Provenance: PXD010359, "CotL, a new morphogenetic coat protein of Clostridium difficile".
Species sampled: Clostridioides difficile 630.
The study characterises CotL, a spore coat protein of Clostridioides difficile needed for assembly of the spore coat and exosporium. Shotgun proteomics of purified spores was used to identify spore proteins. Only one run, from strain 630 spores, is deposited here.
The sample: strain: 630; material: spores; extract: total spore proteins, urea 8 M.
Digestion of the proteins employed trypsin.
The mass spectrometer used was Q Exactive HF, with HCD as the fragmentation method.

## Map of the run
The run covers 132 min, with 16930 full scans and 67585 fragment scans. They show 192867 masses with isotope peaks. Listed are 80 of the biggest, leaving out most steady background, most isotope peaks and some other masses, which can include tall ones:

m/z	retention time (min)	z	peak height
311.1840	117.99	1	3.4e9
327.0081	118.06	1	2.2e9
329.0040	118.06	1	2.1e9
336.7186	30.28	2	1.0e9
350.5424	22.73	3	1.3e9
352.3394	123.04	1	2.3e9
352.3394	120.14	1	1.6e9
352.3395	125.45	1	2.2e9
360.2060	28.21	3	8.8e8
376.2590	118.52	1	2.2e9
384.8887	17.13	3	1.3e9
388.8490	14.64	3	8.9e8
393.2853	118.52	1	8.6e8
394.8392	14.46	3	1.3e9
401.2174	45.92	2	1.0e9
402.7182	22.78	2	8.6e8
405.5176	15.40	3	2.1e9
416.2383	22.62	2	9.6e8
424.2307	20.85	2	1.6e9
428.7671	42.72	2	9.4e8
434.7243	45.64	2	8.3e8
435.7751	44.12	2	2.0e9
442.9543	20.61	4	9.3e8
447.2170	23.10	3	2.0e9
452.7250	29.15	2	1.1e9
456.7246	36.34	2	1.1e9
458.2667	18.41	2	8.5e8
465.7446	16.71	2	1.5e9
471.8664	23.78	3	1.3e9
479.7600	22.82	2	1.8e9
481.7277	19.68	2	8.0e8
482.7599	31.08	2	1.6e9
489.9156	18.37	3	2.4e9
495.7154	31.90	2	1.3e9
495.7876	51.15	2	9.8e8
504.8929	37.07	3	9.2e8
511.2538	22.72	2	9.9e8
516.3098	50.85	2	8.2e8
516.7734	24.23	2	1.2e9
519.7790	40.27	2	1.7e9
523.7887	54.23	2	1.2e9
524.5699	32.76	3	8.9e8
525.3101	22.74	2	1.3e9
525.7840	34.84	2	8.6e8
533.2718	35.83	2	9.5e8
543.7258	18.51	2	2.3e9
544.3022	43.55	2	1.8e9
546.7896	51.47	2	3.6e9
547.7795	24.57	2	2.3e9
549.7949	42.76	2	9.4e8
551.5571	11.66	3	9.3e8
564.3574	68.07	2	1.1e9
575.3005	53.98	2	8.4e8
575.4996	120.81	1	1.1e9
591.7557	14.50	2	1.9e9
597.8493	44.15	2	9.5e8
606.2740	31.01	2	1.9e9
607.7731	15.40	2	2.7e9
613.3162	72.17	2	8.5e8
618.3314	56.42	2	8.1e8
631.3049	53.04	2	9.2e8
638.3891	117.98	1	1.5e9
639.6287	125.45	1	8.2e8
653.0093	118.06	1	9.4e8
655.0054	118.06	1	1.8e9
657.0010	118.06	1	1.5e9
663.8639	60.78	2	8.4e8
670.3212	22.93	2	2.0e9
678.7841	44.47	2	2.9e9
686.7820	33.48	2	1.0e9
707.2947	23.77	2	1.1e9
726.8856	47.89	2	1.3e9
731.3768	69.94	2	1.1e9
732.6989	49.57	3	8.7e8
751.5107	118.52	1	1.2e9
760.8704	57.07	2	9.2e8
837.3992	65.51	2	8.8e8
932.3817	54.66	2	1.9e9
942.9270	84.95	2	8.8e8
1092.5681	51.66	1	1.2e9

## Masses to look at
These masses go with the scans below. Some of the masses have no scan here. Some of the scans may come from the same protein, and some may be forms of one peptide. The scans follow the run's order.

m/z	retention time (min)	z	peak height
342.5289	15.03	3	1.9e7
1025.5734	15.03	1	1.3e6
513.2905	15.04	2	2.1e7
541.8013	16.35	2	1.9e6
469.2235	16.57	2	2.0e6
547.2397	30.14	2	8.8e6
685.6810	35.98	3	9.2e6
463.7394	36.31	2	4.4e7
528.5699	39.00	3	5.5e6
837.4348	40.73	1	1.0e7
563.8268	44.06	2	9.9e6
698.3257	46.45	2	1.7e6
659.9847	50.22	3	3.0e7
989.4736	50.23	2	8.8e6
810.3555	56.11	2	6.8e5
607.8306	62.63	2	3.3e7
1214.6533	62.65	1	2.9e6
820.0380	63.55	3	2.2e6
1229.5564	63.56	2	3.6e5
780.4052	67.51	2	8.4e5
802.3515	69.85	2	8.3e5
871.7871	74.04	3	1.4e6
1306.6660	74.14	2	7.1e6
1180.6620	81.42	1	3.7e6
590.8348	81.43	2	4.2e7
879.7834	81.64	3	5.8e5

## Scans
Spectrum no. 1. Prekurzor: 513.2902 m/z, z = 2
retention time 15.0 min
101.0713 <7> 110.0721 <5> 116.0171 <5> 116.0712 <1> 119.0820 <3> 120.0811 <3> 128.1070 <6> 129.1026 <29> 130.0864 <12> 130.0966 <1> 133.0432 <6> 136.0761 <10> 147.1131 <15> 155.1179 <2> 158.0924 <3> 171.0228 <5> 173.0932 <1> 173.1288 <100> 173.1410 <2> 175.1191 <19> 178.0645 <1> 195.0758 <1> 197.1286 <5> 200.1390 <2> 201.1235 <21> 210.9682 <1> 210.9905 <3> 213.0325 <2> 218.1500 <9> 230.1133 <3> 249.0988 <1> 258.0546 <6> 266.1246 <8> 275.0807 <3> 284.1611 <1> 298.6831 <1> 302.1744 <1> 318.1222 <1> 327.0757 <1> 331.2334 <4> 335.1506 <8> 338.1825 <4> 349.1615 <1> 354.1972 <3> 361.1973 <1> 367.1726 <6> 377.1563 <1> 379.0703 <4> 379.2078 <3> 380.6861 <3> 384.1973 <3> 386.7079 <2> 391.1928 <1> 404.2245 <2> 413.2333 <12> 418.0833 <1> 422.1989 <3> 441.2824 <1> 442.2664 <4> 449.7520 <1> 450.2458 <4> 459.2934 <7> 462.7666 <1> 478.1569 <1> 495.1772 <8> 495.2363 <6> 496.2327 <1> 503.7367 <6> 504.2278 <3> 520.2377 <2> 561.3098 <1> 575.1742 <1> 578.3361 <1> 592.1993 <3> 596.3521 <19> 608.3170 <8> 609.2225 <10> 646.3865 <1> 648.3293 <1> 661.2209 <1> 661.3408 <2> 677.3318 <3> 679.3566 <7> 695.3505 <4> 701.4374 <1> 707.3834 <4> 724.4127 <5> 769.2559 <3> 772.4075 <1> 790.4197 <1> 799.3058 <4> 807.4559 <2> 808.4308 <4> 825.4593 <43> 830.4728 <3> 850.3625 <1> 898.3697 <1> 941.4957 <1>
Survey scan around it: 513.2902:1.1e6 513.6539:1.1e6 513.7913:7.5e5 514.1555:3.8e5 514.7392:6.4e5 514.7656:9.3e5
What it could be:
1. TVTQHQLAK, probability 0.99
Protein: V-type ATP synthase alpha chain (atpA, Q184E7)
Matched peaks:
* 173.1288 = a2
* 825.4593 = y7
* 129.1026 = y1-H2O
* 201.1235 = b2
* 596.3521 = y5
* 147.1131 = y1
* 130.0864 = y1-NH3
* 413.2333 = y7²⁺
* 218.1500 = y2
* 266.1246 = internal QH
* 101.0713 = imm(Q)
* 459.2934 = y4
* 367.1726 = internal TQH
* 110.0721 = imm(H)
* 724.4127 = y6
* 707.3834 = y6-NH3
* 695.3505 = b6
* 442.2664 = y4-NH3
* 808.4308 = b7
* 450.2458 = internal HQLA
* 331.2334 = y3
* 677.3318 = b6-H2O
* 230.1133 = internal TQ
* 379.2078 = internal HQL
* 354.1972 = y6-NH3²⁺
* 404.2245 = y7-H2O²⁺
* 807.4559 = y7-H2O
* 200.1390 = y2-H2O
* 441.2824 = y4-H2O
* 462.7666 = y8²⁺
* 790.4197 = b7-H2O
* 302.1744 = b3
* 298.6831 = y5²⁺
* 284.1611 = b3-H2O
* 349.1615 = internal TQH-H2O

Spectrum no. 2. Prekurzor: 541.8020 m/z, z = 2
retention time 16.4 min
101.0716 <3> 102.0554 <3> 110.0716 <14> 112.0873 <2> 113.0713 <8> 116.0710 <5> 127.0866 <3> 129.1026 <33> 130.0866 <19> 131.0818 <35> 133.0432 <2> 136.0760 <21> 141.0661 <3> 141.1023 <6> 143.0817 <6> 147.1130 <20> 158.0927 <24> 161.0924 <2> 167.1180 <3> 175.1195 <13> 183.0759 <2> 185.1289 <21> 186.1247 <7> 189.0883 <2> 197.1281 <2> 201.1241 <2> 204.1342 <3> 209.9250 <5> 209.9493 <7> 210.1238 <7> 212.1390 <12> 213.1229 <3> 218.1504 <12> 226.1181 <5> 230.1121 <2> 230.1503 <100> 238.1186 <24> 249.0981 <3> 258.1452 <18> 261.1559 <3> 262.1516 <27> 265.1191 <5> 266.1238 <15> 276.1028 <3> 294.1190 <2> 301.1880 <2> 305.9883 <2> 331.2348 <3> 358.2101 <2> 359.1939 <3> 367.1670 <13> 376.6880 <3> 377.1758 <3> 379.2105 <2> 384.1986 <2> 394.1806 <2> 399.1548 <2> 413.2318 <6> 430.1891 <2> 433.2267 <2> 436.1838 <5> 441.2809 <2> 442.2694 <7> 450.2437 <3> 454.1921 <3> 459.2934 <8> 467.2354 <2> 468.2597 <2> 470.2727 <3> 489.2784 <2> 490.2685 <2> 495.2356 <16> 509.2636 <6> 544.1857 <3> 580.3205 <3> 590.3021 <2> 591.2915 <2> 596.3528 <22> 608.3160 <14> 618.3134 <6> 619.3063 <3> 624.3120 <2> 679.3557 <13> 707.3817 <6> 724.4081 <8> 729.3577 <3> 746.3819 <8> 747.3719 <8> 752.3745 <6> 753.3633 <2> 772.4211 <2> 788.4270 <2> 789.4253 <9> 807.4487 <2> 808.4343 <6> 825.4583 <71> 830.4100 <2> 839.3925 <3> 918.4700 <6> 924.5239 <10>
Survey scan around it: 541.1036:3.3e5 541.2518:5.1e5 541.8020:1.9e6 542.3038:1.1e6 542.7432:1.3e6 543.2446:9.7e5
Relative to scan 1, the neutral mass is about 57.02 Da heavier. Recurring here: that scan's y1, y2, y3, y4, y5, y6, y7 and y7²⁺. Shifted by that mass: that scan's b2 to 258.1452, b3 to 359.1939, b6 to 752.3745.
What it could be:
1. (cam)-TVTQHQLAK, probability 0.75
Protein: V-type ATP synthase alpha chain (atpA, Q184E7), if the peptide is right
Matched peaks:
* 230.1503 = y4²⁺
* 825.4583 = y7
* 131.0818 = a1
* 129.1026 = y1-H2O
* 596.3528 = y5
* 185.1289 = internal LA
* 147.1130 = y1
* 130.0866 = y1-NH3
* 258.1452 = b2
* 495.2356 = internal TQHQ
* 266.1238 = internal QH
* 110.0716 = imm(H)
* 218.1504 = y2
* 924.5239 = y8
* 459.2934 = y4
* 724.4081 = y6
* 442.2694 = y4-NH3
* 808.4343 = y7-NH3
* 707.3817 = y6-NH3
* 413.2318 = y7²⁺
* 752.3745 = b6
* 450.2437 = internal HQLA
* 359.1939 = b3
* 376.6880 = b6²⁺
* 101.0716 = imm(Q)
* 331.2348 = y3
* 379.2105 = internal HQL
* 624.3120 = b5
* 230.1121 = internal TQ
* 394.1806 = internal QHQ
* 807.4487 = y7-H2O
* 201.1241 = y2-NH3
* 433.2267 = b7²⁺
* 441.2809 = y4-H2O

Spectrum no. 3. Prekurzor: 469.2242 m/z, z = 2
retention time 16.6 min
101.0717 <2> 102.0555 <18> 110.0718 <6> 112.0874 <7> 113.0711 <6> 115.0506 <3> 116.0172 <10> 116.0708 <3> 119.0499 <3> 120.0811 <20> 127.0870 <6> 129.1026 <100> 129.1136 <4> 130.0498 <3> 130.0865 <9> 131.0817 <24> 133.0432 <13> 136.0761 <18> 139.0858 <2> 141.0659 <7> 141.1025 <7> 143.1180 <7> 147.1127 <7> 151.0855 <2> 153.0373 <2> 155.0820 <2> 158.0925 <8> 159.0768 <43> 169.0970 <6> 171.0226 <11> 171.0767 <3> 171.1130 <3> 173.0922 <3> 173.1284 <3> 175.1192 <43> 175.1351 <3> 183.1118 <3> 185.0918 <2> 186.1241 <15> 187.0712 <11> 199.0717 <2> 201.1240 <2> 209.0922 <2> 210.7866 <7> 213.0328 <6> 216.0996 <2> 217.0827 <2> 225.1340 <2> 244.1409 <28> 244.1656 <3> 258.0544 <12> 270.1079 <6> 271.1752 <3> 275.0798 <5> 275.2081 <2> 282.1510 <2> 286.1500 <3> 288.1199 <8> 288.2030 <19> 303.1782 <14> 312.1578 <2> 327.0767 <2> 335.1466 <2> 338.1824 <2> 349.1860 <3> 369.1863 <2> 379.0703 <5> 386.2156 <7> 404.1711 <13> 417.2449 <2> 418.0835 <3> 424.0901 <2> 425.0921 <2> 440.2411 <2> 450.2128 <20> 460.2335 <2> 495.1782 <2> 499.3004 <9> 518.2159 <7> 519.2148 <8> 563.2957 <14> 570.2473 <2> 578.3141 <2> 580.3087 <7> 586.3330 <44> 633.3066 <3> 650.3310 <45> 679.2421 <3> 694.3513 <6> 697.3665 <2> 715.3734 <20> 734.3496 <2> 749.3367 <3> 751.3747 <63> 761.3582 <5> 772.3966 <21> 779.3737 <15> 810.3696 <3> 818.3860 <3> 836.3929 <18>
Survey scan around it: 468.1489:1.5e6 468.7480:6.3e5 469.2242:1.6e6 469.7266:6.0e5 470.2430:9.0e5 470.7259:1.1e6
What it could be:
1. TGESLM(ox)QR, probability 0.99
Protein: V-type ATP synthase alpha chain (atpA, Q184E7)
Matched peaks:
* 650.3310 = y5
* 586.3330 = y5-CH4SO
* 175.1192 = y1
* 159.0768 = b2
* 131.0817 = a2
* 772.3966 = y7-CH4SO
* 450.2128 = y3
* 715.3734 = y6-CH4SO
* 836.3929 = y7
* 102.0555 = imm(E)
* 779.3737 = y6
* 303.1782 = y2
* 563.2957 = y4
* 499.3004 = y4-CH4SO
* 288.1199 = b3
* 158.0925 = y1-NH3
* 386.2156 = y3-CH4SO
* 112.0874 = imm(R-NH3)
* 141.0659 = b2-H2O
* 270.1079 = b3-H2O
* 761.3582 = y6-H2O
* 129.1136 = imm(R)
* 633.3066 = y5-NH3
* 818.3860 = y7-H2O
* 286.1500 = y2-NH3
* 282.1510 = y4²⁺
* 101.0717 = imm(Q)

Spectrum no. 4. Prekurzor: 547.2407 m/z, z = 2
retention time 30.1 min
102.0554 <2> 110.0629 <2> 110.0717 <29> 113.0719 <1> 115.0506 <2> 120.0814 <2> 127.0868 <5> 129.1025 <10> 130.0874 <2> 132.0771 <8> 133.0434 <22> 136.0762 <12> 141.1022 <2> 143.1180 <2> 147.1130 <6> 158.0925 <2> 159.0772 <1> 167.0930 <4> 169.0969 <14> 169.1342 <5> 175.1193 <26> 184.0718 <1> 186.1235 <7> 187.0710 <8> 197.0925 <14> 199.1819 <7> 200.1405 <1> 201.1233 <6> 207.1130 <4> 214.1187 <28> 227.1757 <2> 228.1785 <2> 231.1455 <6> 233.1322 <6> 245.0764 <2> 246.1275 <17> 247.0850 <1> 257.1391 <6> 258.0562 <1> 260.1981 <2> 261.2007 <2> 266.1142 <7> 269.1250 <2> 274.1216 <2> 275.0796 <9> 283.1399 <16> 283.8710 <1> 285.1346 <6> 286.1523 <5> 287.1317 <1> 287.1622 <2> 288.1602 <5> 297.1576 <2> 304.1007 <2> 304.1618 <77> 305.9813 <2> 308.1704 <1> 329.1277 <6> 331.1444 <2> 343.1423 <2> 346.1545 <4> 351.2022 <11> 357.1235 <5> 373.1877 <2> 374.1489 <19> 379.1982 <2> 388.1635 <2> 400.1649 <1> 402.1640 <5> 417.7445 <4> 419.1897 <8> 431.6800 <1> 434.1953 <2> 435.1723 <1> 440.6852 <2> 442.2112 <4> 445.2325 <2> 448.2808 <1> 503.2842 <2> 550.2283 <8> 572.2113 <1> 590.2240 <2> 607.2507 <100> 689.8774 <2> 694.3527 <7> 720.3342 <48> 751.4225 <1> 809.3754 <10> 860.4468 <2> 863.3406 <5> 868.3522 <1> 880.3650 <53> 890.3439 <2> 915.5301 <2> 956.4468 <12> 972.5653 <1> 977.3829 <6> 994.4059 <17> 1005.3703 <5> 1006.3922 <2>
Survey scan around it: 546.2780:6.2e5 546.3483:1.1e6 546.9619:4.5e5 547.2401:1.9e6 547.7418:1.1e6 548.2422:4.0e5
What it could be:
1. VNC(cam)LGMDER, probability 0.99
Protein: V-type ATP synthase alpha chain (atpA, Q184E7)
Matched peaks:
* 607.2507 = y5
* 304.1618 = y2
* 880.3650 = y7
* 720.3342 = y6
* 214.1187 = b2
* 175.1193 = y1
* 133.0434 = imm(C(cam))
* 374.1489 = b3
* 994.4059 = y8
* 246.1275 = internal C(cam)L-CO
* 197.0925 = b2-NH3
* 275.0796 = internal NC(cam)
* 550.2283 = y4
* 419.1897 = y3
* 186.1235 = a2
* 977.3829 = y8-NH3
* 863.3406 = y7-NH3
* 357.1235 = b3-NH3
* 286.1523 = y2-H2O
* 402.1640 = y3-NH3
* 346.1545 = a3
* 274.1216 = internal C(cam)L
* 388.1635 = internal NC(cam)L
* 158.0925 = y1-NH3
* 440.6852 = y7²⁺
* 590.2240 = y5-NH3
* 331.1444 = internal C(cam)LG
* 102.0554 = imm(E)
* 245.0764 = internal DE
* 431.6800 = y7-H2O²⁺
* 287.1317 = y2-NH3
* 247.0850 = internal NC(cam)-CO

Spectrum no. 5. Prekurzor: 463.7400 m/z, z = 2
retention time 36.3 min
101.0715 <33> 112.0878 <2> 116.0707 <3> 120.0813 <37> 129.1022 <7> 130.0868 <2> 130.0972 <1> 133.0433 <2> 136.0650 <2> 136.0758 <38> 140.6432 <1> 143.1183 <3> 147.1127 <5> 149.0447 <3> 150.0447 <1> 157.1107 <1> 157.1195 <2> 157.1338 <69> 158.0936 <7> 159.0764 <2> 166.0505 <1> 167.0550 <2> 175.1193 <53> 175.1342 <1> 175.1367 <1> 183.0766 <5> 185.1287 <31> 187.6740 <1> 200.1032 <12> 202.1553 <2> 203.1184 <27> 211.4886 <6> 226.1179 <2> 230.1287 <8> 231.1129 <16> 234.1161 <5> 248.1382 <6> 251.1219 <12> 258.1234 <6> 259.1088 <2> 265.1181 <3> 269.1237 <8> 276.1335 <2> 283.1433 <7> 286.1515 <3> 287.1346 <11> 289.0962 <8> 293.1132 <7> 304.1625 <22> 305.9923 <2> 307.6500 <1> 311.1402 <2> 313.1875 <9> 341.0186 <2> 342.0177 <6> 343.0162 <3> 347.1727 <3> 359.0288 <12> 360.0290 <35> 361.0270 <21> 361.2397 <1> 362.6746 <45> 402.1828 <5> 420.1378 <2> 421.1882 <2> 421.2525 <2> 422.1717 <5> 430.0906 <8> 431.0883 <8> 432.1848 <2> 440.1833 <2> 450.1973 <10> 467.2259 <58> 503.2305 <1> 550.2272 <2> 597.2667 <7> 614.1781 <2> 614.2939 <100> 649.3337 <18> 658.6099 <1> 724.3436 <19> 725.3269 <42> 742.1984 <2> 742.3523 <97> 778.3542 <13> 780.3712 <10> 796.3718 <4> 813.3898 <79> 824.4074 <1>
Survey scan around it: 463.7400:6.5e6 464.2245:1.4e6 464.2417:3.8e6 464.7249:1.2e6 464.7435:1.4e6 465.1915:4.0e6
What it could be:
1. LAQFYER, probability 0.99
Protein: V-type ATP synthase alpha chain (atpA, Q184E7)
Matched peaks:
* 614.2939 = y4
* 742.3523 = y5
* 813.3898 = y6
* 157.1338 = a2
* 467.2259 = y3
* 175.1193 = y1
* 362.6746 = y5-H2O²⁺
* 725.3269 = y5-NH3
* 136.0758 = imm(Y)
* 120.0813 = imm(F)
* 101.0715 = imm(Q)
* 185.1287 = b2
* 304.1625 = y2
* 724.3436 = y5-H2O
* 200.1032 = internal AQ
* 287.1346 = y2-NH3
* 450.1973 = y3-NH3
* 313.1875 = b3
* 158.0936 = y1-NH3
* 283.1433 = internal FY-CO
* 597.2667 = y4-NH3
* 293.1132 = internal YE
* 248.1382 = internal QF-CO
* 422.1717 = internal FYE-H2O
* 265.1181 = internal YE-CO
* 347.1727 = internal AQF
* 286.1515 = y2-H2O
* 276.1335 = internal QF
* 311.1402 = internal FY
* 112.0878 = imm(R-NH3)
* 440.1833 = internal FYE
* 307.6500 = y4²⁺

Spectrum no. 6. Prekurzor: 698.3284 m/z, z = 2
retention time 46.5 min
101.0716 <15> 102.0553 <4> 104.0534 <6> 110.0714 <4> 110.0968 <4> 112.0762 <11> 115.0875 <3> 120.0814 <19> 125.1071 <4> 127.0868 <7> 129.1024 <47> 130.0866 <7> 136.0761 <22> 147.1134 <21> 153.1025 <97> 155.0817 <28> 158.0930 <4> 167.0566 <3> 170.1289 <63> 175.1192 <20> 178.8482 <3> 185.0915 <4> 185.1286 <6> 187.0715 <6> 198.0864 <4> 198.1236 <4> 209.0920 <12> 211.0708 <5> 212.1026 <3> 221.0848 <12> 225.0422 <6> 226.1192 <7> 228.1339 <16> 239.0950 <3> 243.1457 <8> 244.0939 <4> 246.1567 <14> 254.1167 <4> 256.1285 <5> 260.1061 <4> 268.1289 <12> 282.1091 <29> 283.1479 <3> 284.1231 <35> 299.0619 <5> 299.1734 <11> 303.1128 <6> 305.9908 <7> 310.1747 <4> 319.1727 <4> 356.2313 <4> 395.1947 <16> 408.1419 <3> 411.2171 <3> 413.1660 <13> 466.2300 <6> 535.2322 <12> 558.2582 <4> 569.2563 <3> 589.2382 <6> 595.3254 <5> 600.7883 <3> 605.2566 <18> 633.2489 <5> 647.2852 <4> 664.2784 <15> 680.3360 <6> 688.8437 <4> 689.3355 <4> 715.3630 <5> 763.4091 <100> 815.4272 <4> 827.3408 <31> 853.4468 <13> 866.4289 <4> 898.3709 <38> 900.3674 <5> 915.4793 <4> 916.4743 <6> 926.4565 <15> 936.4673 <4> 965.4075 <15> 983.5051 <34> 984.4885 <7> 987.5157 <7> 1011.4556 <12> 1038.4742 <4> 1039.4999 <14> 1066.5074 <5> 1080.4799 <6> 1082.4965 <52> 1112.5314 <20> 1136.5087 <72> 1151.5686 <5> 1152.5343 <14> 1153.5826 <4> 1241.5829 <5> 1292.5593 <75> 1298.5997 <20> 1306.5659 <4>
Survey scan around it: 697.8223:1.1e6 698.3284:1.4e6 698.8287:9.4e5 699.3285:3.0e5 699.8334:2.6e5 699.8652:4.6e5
What it could be:
1. PGEEGYPAYLGSR, probability 0.99
Protein: V-type ATP synthase alpha chain (atpA, Q184E7)
Matched peaks:
* 763.4091 = y7
* 284.1231 = b3
* 983.5051 = y9
* 155.0817 = b2
* 136.0761 = imm(Y)
* 1112.5314 = y10
* 1298.5997 = y12
* 175.1192 = y1
* 605.2566 = a6
* 926.4565 = y8
* 413.1660 = b4
* 127.0868 = a2
* 1241.5829 = y11
* 256.1285 = a3
* 595.3254 = y5
* 633.2489 = b6
* 102.0553 = imm(E)
* 689.3355 = prec-H2O²⁺
* 319.1727 = y3
* 158.0930 = y1-NH3

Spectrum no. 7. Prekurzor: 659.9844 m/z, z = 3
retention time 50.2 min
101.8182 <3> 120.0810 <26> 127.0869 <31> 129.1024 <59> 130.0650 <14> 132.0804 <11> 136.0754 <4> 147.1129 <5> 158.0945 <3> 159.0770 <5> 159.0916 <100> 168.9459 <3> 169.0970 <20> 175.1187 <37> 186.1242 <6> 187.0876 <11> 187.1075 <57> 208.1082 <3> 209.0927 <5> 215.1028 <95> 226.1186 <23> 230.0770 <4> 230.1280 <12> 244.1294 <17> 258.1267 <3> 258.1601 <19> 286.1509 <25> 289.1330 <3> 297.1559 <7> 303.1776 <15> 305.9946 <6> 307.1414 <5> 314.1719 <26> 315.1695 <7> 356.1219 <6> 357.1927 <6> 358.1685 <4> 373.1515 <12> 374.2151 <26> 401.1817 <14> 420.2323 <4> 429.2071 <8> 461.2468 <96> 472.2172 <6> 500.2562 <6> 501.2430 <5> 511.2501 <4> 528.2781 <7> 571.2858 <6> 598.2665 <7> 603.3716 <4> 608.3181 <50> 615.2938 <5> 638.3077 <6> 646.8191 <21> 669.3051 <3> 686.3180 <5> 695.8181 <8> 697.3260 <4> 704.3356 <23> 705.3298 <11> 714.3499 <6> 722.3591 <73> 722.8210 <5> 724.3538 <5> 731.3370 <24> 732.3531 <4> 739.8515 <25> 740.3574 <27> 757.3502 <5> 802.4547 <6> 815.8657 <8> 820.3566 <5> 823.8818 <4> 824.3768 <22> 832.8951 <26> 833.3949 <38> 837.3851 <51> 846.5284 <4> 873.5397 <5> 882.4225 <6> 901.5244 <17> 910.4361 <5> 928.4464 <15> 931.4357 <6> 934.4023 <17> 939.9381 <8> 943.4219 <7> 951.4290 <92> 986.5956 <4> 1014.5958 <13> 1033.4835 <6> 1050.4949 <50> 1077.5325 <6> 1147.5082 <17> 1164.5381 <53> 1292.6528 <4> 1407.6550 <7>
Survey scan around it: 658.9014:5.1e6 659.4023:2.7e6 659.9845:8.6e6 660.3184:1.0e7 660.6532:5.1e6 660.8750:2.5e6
What it could be:
1. VDVWADKNVNDNFSAQR, probability 0.99
Protein: V-type ATP synthase alpha chain (atpA, Q184E7)
Matched peaks:
* 159.0916 = imm(W)
* 461.2468 = y4
* 215.1028 = b2
* 951.4290 = y8
* 722.3591 = y6
* 187.1075 = a2
* 1164.5381 = y10
* 837.3851 = y7
* 608.3181 = y5
* 1050.4949 = y9
* 833.3949 = y14²⁺ 13C
* 175.1187 = y1
* 740.3574 = y13²⁺ 13C
* 832.8951 = y14²⁺
* 120.0810 = imm(F)
* 314.1719 = b3
* 374.2151 = y3
* 739.8515 = y13²⁺
* 286.1509 = y2-NH3
* 731.3370 = y13-NH3²⁺
* 704.3356 = y12²⁺
* 824.3768 = y14-NH3²⁺
* 646.8191 = y11²⁺
* 244.1294 = internal DK
* 1147.5082 = y10-NH3
* 934.4023 = y8-NH3
* 303.1776 = y2
* 928.4464 = b8
* 401.1817 = internal DVW
* 373.1515 = internal WAD
* 705.3298 = y6-NH3
* 939.9381 = y16²⁺
* 429.2071 = internal ADKN
* 695.8181 = y12-NH3²⁺
* 1407.6550 = y12
* 638.3077 = y11-NH3²⁺
* 357.1927 = y3-NH3
* 1033.4835 = y9-NH3
* 571.2858 = b5
* 882.4225 = y15²⁺
* 931.4357 = y16-NH3²⁺
* 472.2172 = internal DVWA
* 500.2562 = b4
* 159.0770 = internal SA
* 686.3180 = b6
* 501.2430 = internal WADK
* 910.4361 = b8-H2O
* 820.3566 = y7-NH3
* 230.0770 = internal ND
* 1292.6528 = y11
* 823.8818 = y14-H2O²⁺
* 158.0945 = y1-NH3

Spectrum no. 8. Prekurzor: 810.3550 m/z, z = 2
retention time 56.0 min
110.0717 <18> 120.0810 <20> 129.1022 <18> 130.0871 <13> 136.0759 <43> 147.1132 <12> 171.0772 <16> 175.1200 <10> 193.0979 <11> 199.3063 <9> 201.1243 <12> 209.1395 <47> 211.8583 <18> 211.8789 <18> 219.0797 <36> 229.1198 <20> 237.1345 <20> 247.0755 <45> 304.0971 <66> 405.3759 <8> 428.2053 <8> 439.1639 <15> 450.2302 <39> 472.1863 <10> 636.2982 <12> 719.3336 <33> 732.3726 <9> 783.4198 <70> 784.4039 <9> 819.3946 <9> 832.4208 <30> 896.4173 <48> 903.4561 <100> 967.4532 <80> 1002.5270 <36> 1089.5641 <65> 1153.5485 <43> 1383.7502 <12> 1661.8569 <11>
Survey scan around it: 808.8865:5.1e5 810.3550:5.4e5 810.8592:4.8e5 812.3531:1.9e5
What it could be:
1. DMGYSVALM(ox)ADSTSR, probability 0.99
Protein: V-type ATP synthase alpha chain (atpA, Q184E7)
Matched peaks:
* 903.4561 = y9-CH4SO
* 967.4532 = y9
* 304.0971 = b3
* 1089.5641 = y11-CH4SO
* 896.4173 = y8
* 247.0755 = b2
* 1153.5485 = y11
* 136.0759 = imm(Y)
* 450.2302 = y4
* 1002.5270 = y10-CH4SO
* 219.0797 = a2
* 719.3336 = y7-CH4SO
* 832.4208 = y8-CH4SO
* 439.1639 = internal MGYS
* 636.2982 = y6
* 175.1200 = y1

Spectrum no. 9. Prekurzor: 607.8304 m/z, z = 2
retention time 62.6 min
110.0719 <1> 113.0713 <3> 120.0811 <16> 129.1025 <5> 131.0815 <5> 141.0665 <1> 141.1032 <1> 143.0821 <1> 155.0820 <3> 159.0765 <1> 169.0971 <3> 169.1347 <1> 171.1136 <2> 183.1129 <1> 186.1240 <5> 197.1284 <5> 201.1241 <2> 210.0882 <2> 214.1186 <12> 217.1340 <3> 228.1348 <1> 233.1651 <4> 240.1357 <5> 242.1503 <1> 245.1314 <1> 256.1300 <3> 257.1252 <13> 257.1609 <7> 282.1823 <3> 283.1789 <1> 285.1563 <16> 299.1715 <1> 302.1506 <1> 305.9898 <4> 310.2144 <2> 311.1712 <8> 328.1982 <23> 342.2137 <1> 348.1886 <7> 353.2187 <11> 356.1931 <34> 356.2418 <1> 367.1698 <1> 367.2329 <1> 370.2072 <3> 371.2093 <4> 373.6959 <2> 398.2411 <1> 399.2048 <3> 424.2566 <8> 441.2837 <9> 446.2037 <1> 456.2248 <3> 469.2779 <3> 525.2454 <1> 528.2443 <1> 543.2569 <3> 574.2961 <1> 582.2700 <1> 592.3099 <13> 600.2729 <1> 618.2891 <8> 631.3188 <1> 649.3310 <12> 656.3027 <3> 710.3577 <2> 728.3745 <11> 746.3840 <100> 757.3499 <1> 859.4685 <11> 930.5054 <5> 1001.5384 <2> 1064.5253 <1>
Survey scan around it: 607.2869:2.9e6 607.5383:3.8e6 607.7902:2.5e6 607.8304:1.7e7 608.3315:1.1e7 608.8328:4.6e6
What it could be:
1. GGVAAIPGPFGSGK, probability 0.99
Protein: V-type ATP synthase alpha chain (atpA, Q184E7)
Matched peaks:
* 746.3840 = y8
* 356.1931 = b5
* 328.1982 = a5
* 285.1563 = b4
* 120.0811 = imm(F)
* 592.3099 = y6
* 649.3310 = y7
* 214.1186 = b3
* 353.2187 = internal AAIP
* 859.4685 = y9
* 728.3745 = y8-H2O
* 441.2837 = a6
* 257.1609 = a4
* 348.1886 = y4
* 129.1025 = y1-H2O
* 186.1240 = a3
* 930.5054 = y10
* 543.2569 = internal PGPFGS
* 155.0820 = internal PG
* 282.1823 = internal AIP
* 456.2248 = internal PGPFG
* 469.2779 = b6
* 399.2048 = internal PGPF
* 1001.5384 = y11
* 373.6959 = y8²⁺
* 171.1136 = internal VA
* 574.2961 = y6-H2O
* 228.1348 = internal GVA
* 631.3188 = y7-H2O
* 299.1715 = internal GVAA
* 302.1506 = internal GPF
* 143.0821 = internal AA
* 446.2037 = internal PFGSG
* 242.1503 = internal VAA

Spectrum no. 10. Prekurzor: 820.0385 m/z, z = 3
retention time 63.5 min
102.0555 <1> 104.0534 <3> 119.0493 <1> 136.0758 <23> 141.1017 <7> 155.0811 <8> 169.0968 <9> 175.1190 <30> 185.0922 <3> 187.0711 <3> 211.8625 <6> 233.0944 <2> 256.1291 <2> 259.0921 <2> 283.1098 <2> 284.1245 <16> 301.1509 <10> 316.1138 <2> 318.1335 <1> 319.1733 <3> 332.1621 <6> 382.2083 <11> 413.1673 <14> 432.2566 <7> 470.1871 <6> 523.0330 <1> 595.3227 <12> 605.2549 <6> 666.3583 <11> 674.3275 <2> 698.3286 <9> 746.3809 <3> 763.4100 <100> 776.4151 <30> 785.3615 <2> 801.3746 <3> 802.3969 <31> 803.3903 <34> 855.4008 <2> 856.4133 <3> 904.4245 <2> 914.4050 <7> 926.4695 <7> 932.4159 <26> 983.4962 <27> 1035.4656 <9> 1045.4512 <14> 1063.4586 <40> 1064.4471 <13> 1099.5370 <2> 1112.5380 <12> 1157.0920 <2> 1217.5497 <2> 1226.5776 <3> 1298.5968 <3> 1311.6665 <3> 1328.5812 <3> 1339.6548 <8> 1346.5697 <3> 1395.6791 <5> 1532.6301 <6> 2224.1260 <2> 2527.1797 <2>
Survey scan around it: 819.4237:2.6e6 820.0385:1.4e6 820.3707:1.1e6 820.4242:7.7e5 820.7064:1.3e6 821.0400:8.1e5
Relative to scan 6, the neutral mass is about 1062.45 Da heavier. The peaks in common include scan 6's y1, y3, y5, y7, y8, y9, y10 and y12. Moved by the same mass: scan 6's b3 to 1346.5697 (b12 here).
What it could be:
1. EMSGRLEEMPGEEGYPAYLGSR, probability 0.99
Protein: V-type ATP synthase alpha chain (atpA, Q184E7)
Matched peaks:
* 763.4100 = y7
* 1063.4586 = b9
* 175.1190 = y1
* 983.4962 = y9
* 932.4159 = b8
* 136.0758 = imm(Y)
* 284.1245 = internal PGE
* 1045.4512 = b9-H2O
* 413.1673 = internal PGEE
* 595.3227 = y5
* 1112.5380 = y10
* 382.2083 = y7²⁺
* 666.3583 = y6
* 169.0968 = internal PA
* 1035.4656 = a9
* 698.3286 = y13²⁺
* 155.0811 = internal PG
* 914.4050 = b8-H2O
* 926.4695 = y8
* 432.2566 = y4
* 141.1017 = internal PA-CO
* 470.1871 = internal PGEEG
* 332.1621 = internal YPA
* 1532.6301 = b14
* 104.0534 = imm(M)
* 1298.5968 = y12
* 746.3809 = y7-NH3
* 319.1733 = y3
* 1346.5697 = b12
* 187.0711 = internal GE
* 259.0921 = internal EE
* 904.4245 = a8
* 785.3615 = b7-H2O
* 316.1138 = internal GEE
* 233.0944 = a2
* 674.3275 = b6
* 102.0555 = a1

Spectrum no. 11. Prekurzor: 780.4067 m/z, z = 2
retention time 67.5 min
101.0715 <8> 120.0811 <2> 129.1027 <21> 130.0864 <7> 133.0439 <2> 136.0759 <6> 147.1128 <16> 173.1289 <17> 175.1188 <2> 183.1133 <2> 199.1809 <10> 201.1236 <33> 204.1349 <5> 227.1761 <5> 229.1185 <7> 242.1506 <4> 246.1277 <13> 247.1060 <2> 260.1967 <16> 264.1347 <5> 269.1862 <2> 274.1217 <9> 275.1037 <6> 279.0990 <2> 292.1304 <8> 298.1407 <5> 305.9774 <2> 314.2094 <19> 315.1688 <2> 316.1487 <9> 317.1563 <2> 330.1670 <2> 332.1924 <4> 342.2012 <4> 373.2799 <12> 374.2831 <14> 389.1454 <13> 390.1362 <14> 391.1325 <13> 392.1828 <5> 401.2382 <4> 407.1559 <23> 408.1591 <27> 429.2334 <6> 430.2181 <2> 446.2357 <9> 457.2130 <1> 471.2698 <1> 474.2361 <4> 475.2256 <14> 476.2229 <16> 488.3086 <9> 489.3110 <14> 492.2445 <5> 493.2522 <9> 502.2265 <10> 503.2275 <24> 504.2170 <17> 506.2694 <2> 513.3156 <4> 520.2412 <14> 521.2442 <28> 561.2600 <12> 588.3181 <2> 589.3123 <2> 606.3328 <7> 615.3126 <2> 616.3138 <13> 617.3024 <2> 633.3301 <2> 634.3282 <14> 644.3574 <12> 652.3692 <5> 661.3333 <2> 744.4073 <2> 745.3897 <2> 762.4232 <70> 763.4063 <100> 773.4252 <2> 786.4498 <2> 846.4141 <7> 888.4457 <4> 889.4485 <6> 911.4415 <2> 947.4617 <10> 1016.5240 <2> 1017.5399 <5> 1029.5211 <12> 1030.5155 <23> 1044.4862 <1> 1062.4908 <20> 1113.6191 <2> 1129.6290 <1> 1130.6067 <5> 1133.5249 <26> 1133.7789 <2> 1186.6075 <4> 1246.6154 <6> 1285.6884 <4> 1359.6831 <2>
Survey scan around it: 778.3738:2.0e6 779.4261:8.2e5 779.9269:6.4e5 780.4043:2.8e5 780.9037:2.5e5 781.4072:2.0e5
What it could be:
1. TVLIAN(deam)TSDMPVAAR, probability 0.99
Protein: V-type ATP synthase alpha chain (atpA, Q184E7)
Matched peaks:
* 201.1236 = b2
* 1133.5249 = y11
* 1062.4908 = y10
* 314.2094 = b3
* 173.1289 = a2
* 644.3574 = y6
* 947.4617 = y9
* 846.4141 = y8
* 1246.6154 = y12
* 513.3156 = y5
* 474.2361 = y9²⁺
* 175.1188 = y1
* 183.1133 = b2-H2O
* 1359.6831 = y13
* 1044.4862 = y10-H2O

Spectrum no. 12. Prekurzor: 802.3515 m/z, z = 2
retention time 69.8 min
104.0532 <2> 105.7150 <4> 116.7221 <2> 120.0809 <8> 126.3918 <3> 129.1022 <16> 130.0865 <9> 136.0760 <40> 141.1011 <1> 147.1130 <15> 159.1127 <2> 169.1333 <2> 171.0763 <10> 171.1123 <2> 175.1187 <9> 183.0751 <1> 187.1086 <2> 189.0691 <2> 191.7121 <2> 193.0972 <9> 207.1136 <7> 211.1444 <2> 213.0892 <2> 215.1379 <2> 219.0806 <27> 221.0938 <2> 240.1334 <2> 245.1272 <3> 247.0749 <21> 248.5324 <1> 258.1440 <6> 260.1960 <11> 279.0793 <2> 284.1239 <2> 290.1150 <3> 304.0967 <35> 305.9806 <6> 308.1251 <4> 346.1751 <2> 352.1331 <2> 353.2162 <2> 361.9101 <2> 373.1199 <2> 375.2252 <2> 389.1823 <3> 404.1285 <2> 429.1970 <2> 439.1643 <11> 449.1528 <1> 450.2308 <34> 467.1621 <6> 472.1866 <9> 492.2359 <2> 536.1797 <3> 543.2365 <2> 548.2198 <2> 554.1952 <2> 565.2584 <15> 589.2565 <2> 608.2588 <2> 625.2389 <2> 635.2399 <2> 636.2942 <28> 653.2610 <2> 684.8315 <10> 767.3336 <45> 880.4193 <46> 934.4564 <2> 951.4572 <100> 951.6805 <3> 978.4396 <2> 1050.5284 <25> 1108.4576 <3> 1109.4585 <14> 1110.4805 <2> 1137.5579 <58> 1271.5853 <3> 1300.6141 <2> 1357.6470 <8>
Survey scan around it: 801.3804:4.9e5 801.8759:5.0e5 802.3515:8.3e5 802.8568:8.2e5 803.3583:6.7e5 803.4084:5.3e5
Compared with scan 8, this peptide measures about 16.01 Da lighter. Shared peaks include that scan's b2, b3, y1, y4 and y6. Shifted by that mass: that scan's y8 to 880.4193, y9 to 951.4572, y11 to 1137.5579.
What it could be:
1. DMGYSVALMADSTSR, probability 0.90
Protein: V-type ATP synthase alpha chain (atpA, Q184E7)
Matched peaks:
* 951.4572 = y9
* 1137.5579 = y11
* 880.4193 = y8
* 767.3336 = y7
* 136.0760 = imm(Y)
* 304.0967 = b3
* 450.2308 = y4
* 636.2942 = y6
* 219.0806 = a2
* 1050.5284 = y10
* 247.0749 = b2
* 565.2584 = y5
* 439.1643 = a4
* 193.0972 = internal GY-CO
* 175.1187 = y1
* 1357.6470 = y13
* 258.1440 = internal SVA
* 467.1621 = b4
* 308.1251 = internal GYS
* 290.1150 = internal GYS-H2O
* 245.1272 = y2-NH3
* 536.1797 = b5-H2O
* 352.1331 = internal MGY
* 1300.6141 = y12
* 104.0532 = imm(M)
* 554.1952 = b5
* 171.1123 = internal VA
* 221.0938 = internal GY
* 189.0691 = internal MG
* 187.1086 = internal SV
* 240.1334 = internal SVA-H2O
* 653.2610 = b6
* 159.1127 = internal SV-CO
* 346.1751 = y3-NH3
* 449.1528 = b4-H2O

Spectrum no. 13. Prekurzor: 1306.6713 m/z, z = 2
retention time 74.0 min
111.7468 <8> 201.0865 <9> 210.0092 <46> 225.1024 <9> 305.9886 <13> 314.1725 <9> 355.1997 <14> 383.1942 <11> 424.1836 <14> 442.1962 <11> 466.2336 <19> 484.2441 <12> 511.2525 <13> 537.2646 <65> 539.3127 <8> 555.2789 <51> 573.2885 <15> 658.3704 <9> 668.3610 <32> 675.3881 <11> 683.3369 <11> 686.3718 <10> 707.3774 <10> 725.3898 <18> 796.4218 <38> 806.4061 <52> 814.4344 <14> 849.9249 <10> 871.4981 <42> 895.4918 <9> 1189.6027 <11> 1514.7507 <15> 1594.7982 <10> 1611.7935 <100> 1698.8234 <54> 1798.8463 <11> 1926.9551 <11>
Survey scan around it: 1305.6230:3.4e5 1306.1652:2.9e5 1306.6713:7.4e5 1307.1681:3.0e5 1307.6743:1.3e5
What it could be:
1. EGTLTAIGAVSPPGGDTSEPVSQATLR selected as M+1, probability 0.90
Protein: V-type ATP synthase alpha chain (atpA, Q184E7)
Matched peaks:
* 1611.7935 = b18
* 1698.8234 = y17
* 806.4061 = y16²⁺
* 555.2789 = b6-H2O
* 871.4981 = y8
* 796.4218 = b9-H2O
* 668.3610 = b7-H2O
* 725.3898 = b8-H2O
* 573.2885 = b6
* 1514.7507 = y15
* 424.1836 = internal PPGGD
* 814.4344 = b9
* 355.1997 = internal AVSP
* 484.2441 = b5-H2O
* 383.1942 = b4-H2O
* 675.3881 = y6
* 686.3718 = b7
* 1594.7982 = y16-NH3
* 849.9249 = y17²⁺
* 895.4918 = b10-H2O

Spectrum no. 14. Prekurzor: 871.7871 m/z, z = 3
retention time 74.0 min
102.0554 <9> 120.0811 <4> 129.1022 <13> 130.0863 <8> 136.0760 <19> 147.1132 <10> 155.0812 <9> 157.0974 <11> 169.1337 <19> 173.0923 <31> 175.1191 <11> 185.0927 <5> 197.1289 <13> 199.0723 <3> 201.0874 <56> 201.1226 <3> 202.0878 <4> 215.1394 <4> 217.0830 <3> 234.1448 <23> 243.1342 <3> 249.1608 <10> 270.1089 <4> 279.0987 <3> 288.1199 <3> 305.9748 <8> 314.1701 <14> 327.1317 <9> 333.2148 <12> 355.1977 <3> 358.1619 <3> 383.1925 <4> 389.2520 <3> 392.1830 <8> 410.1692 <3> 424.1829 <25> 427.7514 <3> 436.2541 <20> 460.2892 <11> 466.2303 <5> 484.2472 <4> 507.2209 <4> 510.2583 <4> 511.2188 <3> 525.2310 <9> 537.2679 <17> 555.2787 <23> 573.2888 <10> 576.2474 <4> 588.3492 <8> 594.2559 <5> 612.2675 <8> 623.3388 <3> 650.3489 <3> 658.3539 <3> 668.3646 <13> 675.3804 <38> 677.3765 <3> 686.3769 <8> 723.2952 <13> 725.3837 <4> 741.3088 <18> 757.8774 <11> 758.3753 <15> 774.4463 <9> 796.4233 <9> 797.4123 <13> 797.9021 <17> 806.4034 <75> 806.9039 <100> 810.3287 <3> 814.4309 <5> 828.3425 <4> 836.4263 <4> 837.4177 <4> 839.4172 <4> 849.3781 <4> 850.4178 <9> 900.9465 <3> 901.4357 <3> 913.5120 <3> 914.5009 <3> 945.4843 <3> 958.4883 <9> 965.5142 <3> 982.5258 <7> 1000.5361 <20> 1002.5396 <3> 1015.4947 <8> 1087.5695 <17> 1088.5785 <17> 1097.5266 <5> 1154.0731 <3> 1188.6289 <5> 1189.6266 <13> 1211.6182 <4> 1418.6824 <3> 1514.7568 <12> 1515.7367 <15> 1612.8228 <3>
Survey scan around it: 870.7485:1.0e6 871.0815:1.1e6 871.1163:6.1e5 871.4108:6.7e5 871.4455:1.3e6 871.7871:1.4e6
What it could be:
1. EGTLTAIGAVSPPGGDTSEPVSQATLR selected as M+2, probability 0.90
Protein: V-type ATP synthase alpha chain (atpA, Q184E7)
Matched peaks:
* 806.9039 = y16²⁺ 13C
* 806.4034 = y16²⁺
* 675.3804 = y6
* 424.1829 = internal PPGGD
* 555.2787 = b6-H2O
* 436.2541 = y8²⁺
* 1000.5361 = b11
* 1088.5785 = y10 13C
* 797.9021 = y16-NH3²⁺
* 1087.5695 = y10
* 758.3753 = y15²⁺ 13C
* 668.3646 = b7-H2O
* 1189.6266 = y11 13C
* 1514.7568 = y15
* 460.2892 = y4
* 175.1191 = y1
* 757.8774 = y15²⁺
* 573.2888 = b6
* 327.1317 = internal PGGD
* 525.2310 = internal PPGGDT
* 774.4463 = y7
* 796.4233 = b9-H2O
* 102.0554 = a1
* 588.3492 = y5
* 686.3769 = b7
* 982.5258 = b11-H2O
* 1188.6289 = y11
* 814.4309 = b9
* 383.1925 = b4-H2O
* 725.3837 = b8-H2O
* 270.1089 = b3-H2O
* 484.2472 = b5-H2O
* 389.2520 = y3
* 913.5120 = b10
* 288.1199 = b3
* 355.1977 = internal AVSP
* 658.3539 = y6-NH3

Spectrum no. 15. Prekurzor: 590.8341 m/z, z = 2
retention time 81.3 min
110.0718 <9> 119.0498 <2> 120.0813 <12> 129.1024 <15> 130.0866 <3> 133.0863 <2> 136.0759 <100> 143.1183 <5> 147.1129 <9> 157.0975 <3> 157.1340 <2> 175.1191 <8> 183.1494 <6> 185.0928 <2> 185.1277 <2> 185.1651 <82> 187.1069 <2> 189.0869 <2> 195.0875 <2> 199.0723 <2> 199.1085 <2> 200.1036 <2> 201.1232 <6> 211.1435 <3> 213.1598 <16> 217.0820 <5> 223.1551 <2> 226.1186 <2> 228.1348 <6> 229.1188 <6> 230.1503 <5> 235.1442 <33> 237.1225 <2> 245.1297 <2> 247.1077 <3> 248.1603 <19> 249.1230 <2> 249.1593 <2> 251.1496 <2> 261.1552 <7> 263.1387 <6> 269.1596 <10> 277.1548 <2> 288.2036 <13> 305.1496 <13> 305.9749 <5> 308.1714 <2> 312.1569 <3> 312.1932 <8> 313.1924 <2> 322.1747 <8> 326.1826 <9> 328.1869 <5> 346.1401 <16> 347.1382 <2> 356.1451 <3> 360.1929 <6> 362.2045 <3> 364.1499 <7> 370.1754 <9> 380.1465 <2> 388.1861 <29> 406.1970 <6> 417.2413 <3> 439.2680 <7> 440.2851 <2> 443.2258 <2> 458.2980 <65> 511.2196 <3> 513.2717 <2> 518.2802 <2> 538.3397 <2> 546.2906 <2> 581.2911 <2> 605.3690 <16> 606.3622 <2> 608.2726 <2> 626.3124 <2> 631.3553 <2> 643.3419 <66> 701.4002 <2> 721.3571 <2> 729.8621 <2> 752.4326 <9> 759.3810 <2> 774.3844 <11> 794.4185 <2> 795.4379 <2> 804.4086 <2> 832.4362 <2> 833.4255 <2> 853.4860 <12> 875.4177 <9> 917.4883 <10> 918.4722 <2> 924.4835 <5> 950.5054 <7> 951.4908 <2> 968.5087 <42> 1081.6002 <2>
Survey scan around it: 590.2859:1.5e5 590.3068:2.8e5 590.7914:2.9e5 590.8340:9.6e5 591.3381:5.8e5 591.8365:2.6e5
What it could be:
1. VIDTFFPITK, probability 0.99
Protein: V-type ATP synthase alpha chain (atpA, Q184E7)
Matched peaks:
* 185.1651 = a2
* 458.2980 = y4
* 968.5087 = y8
* 248.1603 = y2
* 346.1401 = internal DTF-H2O
* 605.3690 = y5
* 213.1598 = b2
* 129.1024 = y1-H2O
* 853.4860 = y7
* 120.0813 = imm(F)
* 752.4326 = y6
* 147.1129 = y1
* 312.1932 = internal PIT
* 950.5054 = y8-H2O
* 364.1499 = internal DTF
* 328.1869 = b3
* 230.1503 = y2-H2O
* 130.0866 = y1-NH3
* 511.2196 = internal DTFF
* 951.4908 = y8-NH3
* 440.2851 = y4-H2O
* 1081.6002 = y9

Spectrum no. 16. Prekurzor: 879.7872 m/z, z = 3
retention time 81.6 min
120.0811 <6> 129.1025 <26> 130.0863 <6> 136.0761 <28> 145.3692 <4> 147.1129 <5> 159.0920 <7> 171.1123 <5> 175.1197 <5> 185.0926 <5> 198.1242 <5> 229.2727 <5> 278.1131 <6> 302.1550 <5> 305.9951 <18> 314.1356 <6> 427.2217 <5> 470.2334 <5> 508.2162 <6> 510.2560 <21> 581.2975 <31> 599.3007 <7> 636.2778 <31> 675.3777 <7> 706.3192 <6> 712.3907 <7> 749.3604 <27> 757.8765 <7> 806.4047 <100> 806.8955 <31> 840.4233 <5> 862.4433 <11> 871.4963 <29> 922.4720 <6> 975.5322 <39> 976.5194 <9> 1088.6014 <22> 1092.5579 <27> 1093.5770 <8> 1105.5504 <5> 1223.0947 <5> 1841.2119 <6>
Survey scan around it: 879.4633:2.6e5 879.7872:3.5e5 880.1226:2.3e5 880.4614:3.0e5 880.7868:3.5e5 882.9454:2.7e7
What it could be:
1. (+26)-EGTLTAIGAVSPPGGDTSEPVSQATLR, probability 0.35
Protein: V-type ATP synthase alpha chain (atpA, Q184E7), if the peptide is right
Matched peaks:
* 806.4047 = y16²⁺
* 581.2975 = b6-H2O
* 871.4963 = y8
* 749.3604 = y15-NH3²⁺
* 510.2560 = b5-H2O
* 712.3907 = b7
* 675.3777 = y6
* 757.8765 = y15²⁺
* 599.3007 = b6
* 314.1356 = b3
* 427.2217 = b4
* 185.0926 = a2
* 175.1197 = y1
* 171.1123 = internal IG

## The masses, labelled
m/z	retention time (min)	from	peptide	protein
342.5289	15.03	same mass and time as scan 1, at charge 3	TVTQHQLAK	atpA
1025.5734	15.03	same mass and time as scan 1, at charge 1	TVTQHQLAK	atpA
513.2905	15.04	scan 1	TVTQHQLAK	atpA
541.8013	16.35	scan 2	(cam)-TVTQHQLAK (uncertain)	atpA, if the peptide is right
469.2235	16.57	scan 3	TGESLM(ox)QR	atpA
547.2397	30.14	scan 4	VNC(cam)LGMDER	atpA
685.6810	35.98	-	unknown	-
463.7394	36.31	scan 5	LAQFYER	atpA
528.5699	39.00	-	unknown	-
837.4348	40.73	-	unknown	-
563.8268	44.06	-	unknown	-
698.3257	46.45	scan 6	PGEEGYPAYLGSR	atpA
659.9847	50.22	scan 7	VDVWADKNVNDNFSAQR	atpA
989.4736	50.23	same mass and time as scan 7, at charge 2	VDVWADKNVNDNFSAQR	atpA
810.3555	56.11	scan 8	DMGYSVALM(ox)ADSTSR	atpA
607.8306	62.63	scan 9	GGVAAIPGPFGSGK	atpA
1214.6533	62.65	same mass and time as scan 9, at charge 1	GGVAAIPGPFGSGK	atpA
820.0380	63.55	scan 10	EMSGRLEEMPGEEGYPAYLGSR	atpA
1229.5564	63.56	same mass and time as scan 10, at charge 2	EMSGRLEEMPGEEGYPAYLGSR	atpA
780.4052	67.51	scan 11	TVLIAN(deam)TSDMPVAAR	atpA
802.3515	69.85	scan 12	DMGYSVALMADSTSR	atpA
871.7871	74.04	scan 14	EGTLTAIGAVSPPGGDTSEPVSQATLR selected as M+2	atpA
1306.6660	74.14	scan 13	EGTLTAIGAVSPPGGDTSEPVSQATLR selected as M+1	atpA
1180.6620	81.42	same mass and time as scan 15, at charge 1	VIDTFFPITK	atpA
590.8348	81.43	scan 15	VIDTFFPITK	atpA
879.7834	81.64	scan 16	(+26)-EGTLTAIGAVSPPGGDTSEPVSQATLR (only a guess)	atpA, if the peptide is right

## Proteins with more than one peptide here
- Scans 1, 3, 4, 5, 6, 7, 8, 9, 10, 11, 12, 13, 14 and 15: 12 peptides of V-type ATP synthase alpha chain (atpA, Q184E7). These scans cover residues 215-247, 281-303, 319-333, 340-368, 372-407 and 441-457 of its 592 residues. Scans 2 and 16 may belong here too.